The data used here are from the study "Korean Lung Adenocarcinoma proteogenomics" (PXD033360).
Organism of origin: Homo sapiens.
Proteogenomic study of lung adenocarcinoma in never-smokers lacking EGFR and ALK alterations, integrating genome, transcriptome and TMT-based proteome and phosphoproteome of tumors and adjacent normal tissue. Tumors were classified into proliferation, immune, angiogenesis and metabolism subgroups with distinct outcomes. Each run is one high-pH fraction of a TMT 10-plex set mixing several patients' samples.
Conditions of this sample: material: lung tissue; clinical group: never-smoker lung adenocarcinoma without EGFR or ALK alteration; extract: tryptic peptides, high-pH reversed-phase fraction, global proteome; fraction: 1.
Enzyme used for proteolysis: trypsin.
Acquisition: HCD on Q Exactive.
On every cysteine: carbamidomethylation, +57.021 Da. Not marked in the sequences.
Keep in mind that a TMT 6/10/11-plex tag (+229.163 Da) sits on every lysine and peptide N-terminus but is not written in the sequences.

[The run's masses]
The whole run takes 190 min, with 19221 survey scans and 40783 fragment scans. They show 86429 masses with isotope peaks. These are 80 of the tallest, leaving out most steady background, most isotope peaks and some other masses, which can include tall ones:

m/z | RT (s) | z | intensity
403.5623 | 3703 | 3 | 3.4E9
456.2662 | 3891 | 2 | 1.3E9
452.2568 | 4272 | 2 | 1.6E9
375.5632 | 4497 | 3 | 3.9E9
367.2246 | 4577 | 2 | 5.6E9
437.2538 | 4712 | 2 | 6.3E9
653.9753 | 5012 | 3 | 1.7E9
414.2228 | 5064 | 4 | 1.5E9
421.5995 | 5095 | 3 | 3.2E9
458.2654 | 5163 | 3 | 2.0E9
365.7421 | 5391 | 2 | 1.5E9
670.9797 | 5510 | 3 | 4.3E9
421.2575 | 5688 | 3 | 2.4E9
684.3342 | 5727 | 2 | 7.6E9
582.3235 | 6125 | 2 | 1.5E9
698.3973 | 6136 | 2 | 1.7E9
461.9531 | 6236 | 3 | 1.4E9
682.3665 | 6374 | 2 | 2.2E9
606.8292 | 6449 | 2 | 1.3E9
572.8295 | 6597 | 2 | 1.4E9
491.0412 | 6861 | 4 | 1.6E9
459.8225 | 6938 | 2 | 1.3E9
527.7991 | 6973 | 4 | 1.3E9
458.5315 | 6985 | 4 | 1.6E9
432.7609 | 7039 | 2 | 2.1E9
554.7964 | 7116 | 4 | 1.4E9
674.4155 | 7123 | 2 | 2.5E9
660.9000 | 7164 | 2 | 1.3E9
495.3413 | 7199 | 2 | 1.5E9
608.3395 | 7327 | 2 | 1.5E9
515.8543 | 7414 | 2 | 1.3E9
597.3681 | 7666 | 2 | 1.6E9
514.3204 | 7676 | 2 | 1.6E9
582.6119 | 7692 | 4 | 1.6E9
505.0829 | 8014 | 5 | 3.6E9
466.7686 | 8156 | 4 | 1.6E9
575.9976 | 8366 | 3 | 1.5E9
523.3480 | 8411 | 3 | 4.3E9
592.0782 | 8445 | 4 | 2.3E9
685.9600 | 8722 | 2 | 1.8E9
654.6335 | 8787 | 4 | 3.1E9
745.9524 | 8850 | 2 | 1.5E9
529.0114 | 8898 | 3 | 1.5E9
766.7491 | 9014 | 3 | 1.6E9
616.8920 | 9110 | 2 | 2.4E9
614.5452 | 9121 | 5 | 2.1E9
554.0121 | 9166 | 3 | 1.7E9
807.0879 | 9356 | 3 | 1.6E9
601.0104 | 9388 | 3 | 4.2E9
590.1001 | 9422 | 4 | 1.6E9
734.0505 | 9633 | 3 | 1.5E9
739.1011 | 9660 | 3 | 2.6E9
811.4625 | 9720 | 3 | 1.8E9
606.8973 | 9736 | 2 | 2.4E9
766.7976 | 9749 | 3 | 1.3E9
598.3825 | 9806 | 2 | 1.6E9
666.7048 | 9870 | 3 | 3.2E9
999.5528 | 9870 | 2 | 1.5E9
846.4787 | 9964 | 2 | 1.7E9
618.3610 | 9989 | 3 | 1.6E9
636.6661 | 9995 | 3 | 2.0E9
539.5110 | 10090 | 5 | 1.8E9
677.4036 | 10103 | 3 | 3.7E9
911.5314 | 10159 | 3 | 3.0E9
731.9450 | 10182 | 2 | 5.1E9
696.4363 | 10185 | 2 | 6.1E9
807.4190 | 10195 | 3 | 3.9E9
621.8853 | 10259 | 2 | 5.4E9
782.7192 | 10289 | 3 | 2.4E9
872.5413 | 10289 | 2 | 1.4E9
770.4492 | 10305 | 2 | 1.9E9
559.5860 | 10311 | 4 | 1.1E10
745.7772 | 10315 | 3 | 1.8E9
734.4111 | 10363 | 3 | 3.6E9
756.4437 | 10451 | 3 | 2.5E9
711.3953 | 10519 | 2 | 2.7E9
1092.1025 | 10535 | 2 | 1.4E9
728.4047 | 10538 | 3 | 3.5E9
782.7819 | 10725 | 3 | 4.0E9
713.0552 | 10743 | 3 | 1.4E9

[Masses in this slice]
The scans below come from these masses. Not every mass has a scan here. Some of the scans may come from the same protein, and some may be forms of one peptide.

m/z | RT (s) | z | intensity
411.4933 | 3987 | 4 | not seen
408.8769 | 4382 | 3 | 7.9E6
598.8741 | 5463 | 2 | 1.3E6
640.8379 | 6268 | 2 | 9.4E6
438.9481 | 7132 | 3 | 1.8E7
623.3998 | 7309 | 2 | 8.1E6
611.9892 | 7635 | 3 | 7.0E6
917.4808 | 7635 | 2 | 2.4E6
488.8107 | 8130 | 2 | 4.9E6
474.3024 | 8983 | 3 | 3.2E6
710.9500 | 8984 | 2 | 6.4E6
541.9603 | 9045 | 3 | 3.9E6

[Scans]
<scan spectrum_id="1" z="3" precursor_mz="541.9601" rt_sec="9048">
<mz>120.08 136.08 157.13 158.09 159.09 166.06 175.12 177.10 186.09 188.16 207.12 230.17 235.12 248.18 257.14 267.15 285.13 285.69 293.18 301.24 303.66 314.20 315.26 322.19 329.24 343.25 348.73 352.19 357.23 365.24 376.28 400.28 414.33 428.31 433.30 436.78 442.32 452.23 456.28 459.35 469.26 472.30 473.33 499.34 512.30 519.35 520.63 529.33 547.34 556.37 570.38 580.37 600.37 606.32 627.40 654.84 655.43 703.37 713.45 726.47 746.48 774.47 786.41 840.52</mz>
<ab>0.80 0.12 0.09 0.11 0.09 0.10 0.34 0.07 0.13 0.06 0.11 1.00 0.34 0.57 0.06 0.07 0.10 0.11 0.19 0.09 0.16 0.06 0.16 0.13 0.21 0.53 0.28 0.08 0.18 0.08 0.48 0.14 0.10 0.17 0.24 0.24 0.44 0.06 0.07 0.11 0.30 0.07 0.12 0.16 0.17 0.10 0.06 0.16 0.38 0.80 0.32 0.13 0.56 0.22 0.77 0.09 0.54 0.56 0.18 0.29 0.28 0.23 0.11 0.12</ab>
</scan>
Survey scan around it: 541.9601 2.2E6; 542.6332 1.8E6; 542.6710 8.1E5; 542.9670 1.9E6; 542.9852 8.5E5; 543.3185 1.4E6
Fragment assignments: y1 (175.12), y2 (322.19), y3 (469.26), y4 (606.32), y4(2+) (303.66), y5 (703.37), y5(2+) (352.19), b1 (343.25), b2 (442.32), b3 (570.38), b4 (627.40), b5 (774.47), y1-NH3 (158.09), y3-NH3 (452.23), y6-CH4SO (786.41), a1 (315.26), a2 (414.33), a5 (746.48), parent-CH4SO(3+) (520.63), immonium F (120.08), tag ion (230.17)
Proposed peptides:
* LVQGFM(ox)PHFFR, probability 99%
From: Plasminogen activator inhibitor 1 (SERPINE1, P05121)

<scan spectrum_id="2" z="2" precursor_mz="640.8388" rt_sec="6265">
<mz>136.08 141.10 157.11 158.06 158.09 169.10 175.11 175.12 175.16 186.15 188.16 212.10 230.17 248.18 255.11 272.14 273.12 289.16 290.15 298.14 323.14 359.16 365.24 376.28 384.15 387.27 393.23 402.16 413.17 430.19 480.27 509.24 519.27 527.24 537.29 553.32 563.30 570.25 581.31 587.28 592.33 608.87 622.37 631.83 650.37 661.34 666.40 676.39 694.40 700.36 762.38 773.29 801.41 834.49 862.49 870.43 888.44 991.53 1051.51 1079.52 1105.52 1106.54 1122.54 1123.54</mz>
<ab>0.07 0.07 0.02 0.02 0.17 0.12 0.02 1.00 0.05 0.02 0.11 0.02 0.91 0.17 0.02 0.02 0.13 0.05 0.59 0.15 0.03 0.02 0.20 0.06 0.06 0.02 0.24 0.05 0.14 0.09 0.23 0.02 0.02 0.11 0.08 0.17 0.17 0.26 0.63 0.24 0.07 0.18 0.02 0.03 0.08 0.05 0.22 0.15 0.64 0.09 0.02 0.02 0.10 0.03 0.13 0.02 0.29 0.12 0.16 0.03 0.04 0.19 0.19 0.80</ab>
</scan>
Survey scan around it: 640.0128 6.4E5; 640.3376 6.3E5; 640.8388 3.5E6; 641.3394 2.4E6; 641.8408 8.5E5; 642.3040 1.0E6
Fragment assignments: y1 (175.12), y2 (290.15), y5 (587.28), y6 (700.36), y7 (801.41), y8 (888.44), b1 (393.23), b2 (480.27), b3 (581.31), b4 (694.40), b6 (862.49), b7 (991.53), y1-H2O (157.11), y1-NH3 (158.09), y2-H2O (272.14), y2-NH3 (273.12), y3-NH3 (402.16), y5-NH3 (570.25), y8-H2O (870.43), b3-H2O (563.30), b4-H2O (676.39), a1 (365.24), a3 (553.32), a4 (666.40), a6 (834.49), parent-H2O(2+) (631.83), internal-PA-CO (141.10), internal-PA (169.10), internal-PAE (298.14), internal-PAED (413.17), immonium Y (136.08), tag ion (230.17)
Proposed peptides:
* YSTLPAEDR, probability 99%
From: Anoctamin-1 (ANO1, Q5XXA6)

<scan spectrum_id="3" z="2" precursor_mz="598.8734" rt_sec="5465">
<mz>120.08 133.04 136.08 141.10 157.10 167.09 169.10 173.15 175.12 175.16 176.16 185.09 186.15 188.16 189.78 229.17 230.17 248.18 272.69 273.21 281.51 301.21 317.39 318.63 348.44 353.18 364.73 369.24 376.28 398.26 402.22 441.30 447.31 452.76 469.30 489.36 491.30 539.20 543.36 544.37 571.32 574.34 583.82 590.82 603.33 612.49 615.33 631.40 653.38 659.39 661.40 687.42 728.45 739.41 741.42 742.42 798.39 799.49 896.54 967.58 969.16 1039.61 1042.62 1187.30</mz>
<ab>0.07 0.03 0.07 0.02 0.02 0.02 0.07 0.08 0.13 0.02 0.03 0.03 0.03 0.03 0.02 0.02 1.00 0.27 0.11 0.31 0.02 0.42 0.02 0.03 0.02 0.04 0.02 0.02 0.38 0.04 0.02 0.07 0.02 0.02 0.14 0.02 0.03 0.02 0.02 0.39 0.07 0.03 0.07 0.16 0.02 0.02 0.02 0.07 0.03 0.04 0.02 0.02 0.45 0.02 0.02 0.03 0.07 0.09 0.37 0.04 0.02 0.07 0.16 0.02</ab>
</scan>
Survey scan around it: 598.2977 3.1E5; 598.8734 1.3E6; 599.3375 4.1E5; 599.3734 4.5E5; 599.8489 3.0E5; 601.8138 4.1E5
Fragment assignments: y1 (376.28), y2 (447.31), y3 (544.37), y4 (631.40), y5 (728.45), y5(2+) (364.73), y6 (799.49), y7 (896.54), b1 (301.21), b2 (398.26), b3 (469.30), b5 (653.38), a1 (273.21), a3 (441.30), internal-PA-CO (141.10), internal-PS-CO (157.10), internal-PA (169.10), internal-PS (185.09), internal-PAPS (353.18), tag ion (230.17)
Proposed peptides:
* APAPSPAK, probability 99%
From: Paralemmin-1 (PALM, O75781)

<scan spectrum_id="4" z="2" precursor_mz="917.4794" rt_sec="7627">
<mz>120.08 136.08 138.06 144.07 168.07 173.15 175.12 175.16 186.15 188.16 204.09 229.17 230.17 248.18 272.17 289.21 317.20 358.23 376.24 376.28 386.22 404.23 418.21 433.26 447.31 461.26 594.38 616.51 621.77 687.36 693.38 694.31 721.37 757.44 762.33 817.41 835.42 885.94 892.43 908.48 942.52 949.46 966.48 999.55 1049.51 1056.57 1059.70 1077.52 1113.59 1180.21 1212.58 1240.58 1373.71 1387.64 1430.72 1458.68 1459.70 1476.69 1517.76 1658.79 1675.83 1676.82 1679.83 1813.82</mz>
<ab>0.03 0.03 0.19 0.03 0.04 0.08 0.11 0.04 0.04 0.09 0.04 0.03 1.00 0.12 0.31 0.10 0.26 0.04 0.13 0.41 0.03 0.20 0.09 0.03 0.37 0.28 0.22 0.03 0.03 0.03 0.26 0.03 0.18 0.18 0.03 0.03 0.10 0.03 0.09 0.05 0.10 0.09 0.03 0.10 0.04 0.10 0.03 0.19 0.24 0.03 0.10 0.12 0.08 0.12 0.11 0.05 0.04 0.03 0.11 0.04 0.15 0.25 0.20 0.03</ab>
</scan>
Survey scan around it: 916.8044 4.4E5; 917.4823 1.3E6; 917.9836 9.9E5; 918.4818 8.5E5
Fragment assignments: y1 (376.28), y2 (447.31), y3 (594.38), y4 (757.44), y6 (942.52), y7 (999.55), y8 (1056.57), y9 (1113.59), y11 (1373.71), y11(2+) (687.36), y12 (1430.72), y13 (1517.76), b1 (317.20), b2 (404.23), b3 (461.26), b5 (721.37), b7 (835.42), b8 (892.43), b9 (949.46), b10 (1077.52), b11 (1240.58), b12 (1387.64), b13 (1458.68), b2-H2O (386.22), b7-H2O (817.41), a1 (289.21), a2 (376.24), a3 (433.26), a5 (693.38), a10 (1049.51), a11 (1212.58), parent-H2O(2+) (908.48), immonium F (120.08), immonium Y (136.08), tag ion (230.17)
Proposed peptides:
* SSGPYGGGGQYFAK, probability 99%
From: Heterogeneous nuclear ribonucleoprotein A1 (HNRNPA1, P09651) (or a close relative)

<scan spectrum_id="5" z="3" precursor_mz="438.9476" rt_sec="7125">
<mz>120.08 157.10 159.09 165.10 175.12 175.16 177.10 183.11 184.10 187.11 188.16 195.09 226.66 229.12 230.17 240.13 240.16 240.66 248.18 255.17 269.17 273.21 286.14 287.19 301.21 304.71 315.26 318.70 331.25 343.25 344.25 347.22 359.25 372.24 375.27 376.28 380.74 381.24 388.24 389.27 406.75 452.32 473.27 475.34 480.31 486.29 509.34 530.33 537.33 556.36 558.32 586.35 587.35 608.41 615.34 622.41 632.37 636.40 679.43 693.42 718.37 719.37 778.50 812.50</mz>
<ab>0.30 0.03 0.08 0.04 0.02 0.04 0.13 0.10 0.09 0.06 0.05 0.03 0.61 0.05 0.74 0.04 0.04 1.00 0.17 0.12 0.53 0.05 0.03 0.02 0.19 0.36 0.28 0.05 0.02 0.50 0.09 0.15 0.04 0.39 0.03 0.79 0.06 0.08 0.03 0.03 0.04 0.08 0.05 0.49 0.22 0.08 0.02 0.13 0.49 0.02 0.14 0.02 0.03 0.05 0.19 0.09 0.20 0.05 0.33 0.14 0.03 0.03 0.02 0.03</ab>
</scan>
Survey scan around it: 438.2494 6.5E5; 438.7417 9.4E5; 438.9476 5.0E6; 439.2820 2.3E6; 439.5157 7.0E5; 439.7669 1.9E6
Fragment assignments: y1 (376.28), y2 (475.34), y3 (622.41), y4 (679.43), y5 (778.50), b1 (343.25), b2 (480.31), b2(2+) (240.66), b3 (537.33), b3(2+) (269.17), b4 (636.40), b4(2+) (318.70), b5 (693.42), b5(2+) (347.22), y1-NH3 (359.25), y5-NH3(2+) (381.24), a1 (315.26), a2 (452.32), a3 (509.34), a4 (608.41), internal-GV (157.10), internal-HG (195.09), immonium F (120.08), tag ion (230.17)
Proposed peptides:
* IHGVGFVK, probability 99%
From: Anoctamin-1 (ANO1, Q5XXA6)

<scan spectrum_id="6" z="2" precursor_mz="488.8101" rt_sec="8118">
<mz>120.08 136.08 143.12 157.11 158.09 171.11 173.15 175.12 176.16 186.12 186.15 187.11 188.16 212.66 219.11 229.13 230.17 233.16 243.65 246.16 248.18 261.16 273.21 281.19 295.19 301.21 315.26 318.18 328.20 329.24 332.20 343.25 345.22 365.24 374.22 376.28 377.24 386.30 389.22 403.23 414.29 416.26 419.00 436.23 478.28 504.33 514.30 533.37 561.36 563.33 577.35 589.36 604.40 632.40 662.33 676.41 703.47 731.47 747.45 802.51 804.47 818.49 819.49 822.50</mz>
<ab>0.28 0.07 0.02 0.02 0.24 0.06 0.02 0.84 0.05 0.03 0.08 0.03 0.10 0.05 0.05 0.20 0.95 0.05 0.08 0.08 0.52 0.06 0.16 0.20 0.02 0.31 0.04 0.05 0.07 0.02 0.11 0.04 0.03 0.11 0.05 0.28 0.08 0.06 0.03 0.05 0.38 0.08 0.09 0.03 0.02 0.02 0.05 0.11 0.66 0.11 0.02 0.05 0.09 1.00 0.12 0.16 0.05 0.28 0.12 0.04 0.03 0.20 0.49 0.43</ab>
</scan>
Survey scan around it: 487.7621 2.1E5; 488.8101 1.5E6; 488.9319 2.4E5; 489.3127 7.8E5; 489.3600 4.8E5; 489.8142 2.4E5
Fragment assignments: y1 (175.12), y2 (246.16), y3 (345.22), y4 (416.26), y5 (563.33), y6 (676.41), b1 (301.21), b2 (414.29), b3 (561.36), b4 (632.40), b5 (731.47), b6 (802.51), y1-H2O (157.11), y1-NH3 (158.09), y2-NH3 (229.13), y3-NH3 (328.20), a1 (273.21), a2 (386.30), a3 (533.37), a4 (604.40), a5 (703.47), internal-AV-CO (143.12), internal-AV (171.11), internal-FA (219.11), internal-LF-CO (233.16), internal-LF (261.16), internal-FAV (318.18), internal-LFA (332.20), internal-FAVA (389.22), immonium F (120.08), tag ion (230.17)
Proposed peptides:
* ALFAVAR, probability 99%
From: Fidgetin-like protein 1 (FIGNL1, Q6PIW4) (or a close relative)

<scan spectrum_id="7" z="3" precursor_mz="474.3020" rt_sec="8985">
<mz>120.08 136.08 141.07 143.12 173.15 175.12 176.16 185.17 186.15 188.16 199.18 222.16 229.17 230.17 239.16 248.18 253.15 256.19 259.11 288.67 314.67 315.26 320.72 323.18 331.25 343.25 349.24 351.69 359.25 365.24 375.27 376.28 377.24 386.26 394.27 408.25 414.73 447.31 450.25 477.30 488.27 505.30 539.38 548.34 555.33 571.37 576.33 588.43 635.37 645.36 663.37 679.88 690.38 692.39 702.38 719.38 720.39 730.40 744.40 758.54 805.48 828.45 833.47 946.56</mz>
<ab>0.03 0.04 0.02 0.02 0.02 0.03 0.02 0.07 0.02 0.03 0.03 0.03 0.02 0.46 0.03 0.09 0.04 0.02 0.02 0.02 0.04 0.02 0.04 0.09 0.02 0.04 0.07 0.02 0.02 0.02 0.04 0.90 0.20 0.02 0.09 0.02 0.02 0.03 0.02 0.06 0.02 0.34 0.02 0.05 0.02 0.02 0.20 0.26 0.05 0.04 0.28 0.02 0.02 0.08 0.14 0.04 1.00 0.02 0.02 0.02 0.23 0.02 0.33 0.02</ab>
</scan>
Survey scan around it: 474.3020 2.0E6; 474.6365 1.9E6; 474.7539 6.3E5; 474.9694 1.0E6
Fragment assignments: y1 (376.28), y3 (588.43), y5 (758.54), b1 (377.24), b2 (505.30), b3 (576.33), b4 (663.37), b5 (720.39), b6 (833.47), b7 (946.56), y1-NH3 (359.25), b2-NH3 (488.27), b4-H2O (645.36), b5-H2O (702.38), a1 (349.24), a2 (477.30), a3 (548.34), a4 (635.37), a5 (692.39), a6 (805.48), immonium F (120.08), tag ion (230.17)
Proposed peptides:
* FQASGLIVK, probability 99%
From: Activating signal cointegrator 1 complex subunit 1 (ASCC1, Q8N9N2)

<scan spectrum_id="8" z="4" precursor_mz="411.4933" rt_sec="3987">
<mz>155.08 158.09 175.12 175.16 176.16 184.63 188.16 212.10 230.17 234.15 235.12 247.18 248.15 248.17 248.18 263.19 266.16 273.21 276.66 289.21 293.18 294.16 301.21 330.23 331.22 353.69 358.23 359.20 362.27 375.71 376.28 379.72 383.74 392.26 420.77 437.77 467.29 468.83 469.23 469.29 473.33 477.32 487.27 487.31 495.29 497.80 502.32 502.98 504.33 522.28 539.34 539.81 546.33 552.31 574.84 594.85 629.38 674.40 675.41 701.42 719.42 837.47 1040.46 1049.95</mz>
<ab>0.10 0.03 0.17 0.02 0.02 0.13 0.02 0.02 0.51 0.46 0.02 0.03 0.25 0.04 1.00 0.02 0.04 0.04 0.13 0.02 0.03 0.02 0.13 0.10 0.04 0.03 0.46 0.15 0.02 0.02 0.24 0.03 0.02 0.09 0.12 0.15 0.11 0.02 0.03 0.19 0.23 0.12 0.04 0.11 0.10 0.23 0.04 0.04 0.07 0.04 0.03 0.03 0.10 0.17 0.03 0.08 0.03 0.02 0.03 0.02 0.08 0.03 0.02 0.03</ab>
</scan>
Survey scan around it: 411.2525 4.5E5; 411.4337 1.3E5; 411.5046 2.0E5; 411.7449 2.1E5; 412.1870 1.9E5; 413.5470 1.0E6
Fragment assignments: y1 (376.28), y2 (473.33), y5(2+) (392.26), y6(2+) (420.77), y7(2+) (469.29), y8(2+) (497.80), y9(2+) (546.33), y10(2+) (574.84), b1 (301.21), b2 (358.23), b3 (495.29), b3(2+) (248.15), b4 (552.31), b4(2+) (276.66), b6(2+) (353.69), y5-NH3(2+) (383.74), a1 (273.21), a2 (330.23), a3 (467.29), internal-GP (155.08), internal-GPG (212.10), tag ion (230.17)
Proposed peptides:
* AGHGPGPGPGRPK, probability 99%
From: Transcriptional adapter 3 (TADA3, O75528)

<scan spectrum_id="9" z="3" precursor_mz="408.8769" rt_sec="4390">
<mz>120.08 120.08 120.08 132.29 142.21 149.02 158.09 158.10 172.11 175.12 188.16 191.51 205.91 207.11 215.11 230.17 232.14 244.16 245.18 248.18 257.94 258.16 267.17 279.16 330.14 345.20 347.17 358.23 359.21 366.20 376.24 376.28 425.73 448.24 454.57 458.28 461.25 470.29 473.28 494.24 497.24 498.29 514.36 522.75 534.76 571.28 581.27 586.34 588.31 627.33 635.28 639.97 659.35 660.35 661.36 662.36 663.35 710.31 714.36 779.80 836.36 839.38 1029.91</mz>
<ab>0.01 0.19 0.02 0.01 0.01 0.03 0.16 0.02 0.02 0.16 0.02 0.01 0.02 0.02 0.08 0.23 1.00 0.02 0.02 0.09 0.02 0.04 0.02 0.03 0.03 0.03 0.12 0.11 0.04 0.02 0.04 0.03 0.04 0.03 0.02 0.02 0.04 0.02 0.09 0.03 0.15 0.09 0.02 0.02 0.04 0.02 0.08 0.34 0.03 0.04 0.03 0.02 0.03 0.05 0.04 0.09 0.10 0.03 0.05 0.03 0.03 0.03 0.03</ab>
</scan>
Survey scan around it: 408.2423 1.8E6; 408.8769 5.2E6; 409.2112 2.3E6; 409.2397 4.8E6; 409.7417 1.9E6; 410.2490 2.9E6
Fragment assignments: y1 (175.12), y2 (232.14), y3 (347.17), y4 (494.24), y5 (581.27), y6 (710.31), b1 (359.21), b2(2+) (258.16), b4(2+) (366.20), b6(2+) (497.24), y1-NH3 (158.09), y2-NH3 (215.11), y3-NH3 (330.14), b2-NH3 (498.29), b3-NH3 (627.33), b4-NH3 (714.36), immonium F (120.08), tag ion (230.17)
Proposed peptides:
* ERESFDGR, probability 99%
From: Activating signal cointegrator 1 complex subunit 1 (ASCC1, Q8N9N2)

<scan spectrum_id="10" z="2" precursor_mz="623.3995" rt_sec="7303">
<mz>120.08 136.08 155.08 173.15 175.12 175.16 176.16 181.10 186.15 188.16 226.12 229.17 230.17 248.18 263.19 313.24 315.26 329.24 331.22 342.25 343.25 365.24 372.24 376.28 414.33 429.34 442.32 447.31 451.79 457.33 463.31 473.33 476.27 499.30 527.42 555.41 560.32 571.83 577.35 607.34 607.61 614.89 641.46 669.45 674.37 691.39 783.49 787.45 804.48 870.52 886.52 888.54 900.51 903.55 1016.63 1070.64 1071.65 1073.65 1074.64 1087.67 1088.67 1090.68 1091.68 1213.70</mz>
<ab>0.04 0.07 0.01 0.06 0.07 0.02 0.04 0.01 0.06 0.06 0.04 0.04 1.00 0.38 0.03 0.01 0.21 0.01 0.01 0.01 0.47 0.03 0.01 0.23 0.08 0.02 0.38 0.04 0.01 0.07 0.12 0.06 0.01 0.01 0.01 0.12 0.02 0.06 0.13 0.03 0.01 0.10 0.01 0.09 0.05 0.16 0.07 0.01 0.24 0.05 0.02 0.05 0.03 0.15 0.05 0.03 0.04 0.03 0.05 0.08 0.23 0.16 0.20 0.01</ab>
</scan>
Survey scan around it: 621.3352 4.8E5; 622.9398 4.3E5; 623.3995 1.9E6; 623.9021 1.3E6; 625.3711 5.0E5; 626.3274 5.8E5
Fragment assignments: y1 (376.28), y2 (463.31), y3 (577.35), y4 (691.39), y5 (804.48), y6 (903.55), b1 (343.25), b2 (442.32), b3 (555.41), b4 (669.45), b5 (783.49), b6 (870.52), y3-NH3 (560.32), y4-NH3 (674.37), y5-NH3 (787.45), y6-NH3 (886.52), a1 (315.26), a2 (414.33), a3 (527.42), a4 (641.46), parent-NH3(2+) (614.89), tag ion (230.17)
Proposed peptides:
* LVLNNSK, probability 99%
From: Tubulin-specific chaperone cofactor E-like protein (TBCEL, Q5QJ74)

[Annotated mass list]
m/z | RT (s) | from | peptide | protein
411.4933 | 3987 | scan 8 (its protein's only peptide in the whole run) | AGHGPGPGPGRPK | TADA3 (rests on one peptide)
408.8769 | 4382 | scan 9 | ERESFDGR | ASCC1
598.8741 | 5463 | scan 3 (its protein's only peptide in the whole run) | APAPSPAK | PALM (rests on one peptide)
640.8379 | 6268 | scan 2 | YSTLPAEDR | ANO1
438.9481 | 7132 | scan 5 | IHGVGFVK | ANO1
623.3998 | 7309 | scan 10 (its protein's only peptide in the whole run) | LVLNNSK | TBCEL (rests on one peptide)
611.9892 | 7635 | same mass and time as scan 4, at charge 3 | SSGPYGGGGQYFAK | HNRNPA1 (or a close relative)
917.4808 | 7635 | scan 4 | SSGPYGGGGQYFAK | HNRNPA1 (or a close relative)
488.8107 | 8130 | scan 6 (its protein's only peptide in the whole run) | ALFAVAR | FIGNL1 (or a close relative) (rests on one peptide)
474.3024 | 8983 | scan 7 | FQASGLIVK | ASCC1
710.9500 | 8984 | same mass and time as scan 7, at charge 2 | FQASGLIVK | ASCC1
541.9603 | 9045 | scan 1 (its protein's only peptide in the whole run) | LVQGFM(ox)PHFFR | SERPINE1 (rests on one peptide)

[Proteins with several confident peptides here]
- Scans 2 and 5: 2 peptides of Anoctamin-1 (ANO1, Q5XXA6). These scans cover residues 7-15 and 150-157 of its 986 residues.
- Scans 7 and 9: 2 peptides of Activating signal cointegrator 1 complex subunit 1 (ASCC1, Q8N9N2). These scans cover residues 289-297 and 336-343 of its 400 residues.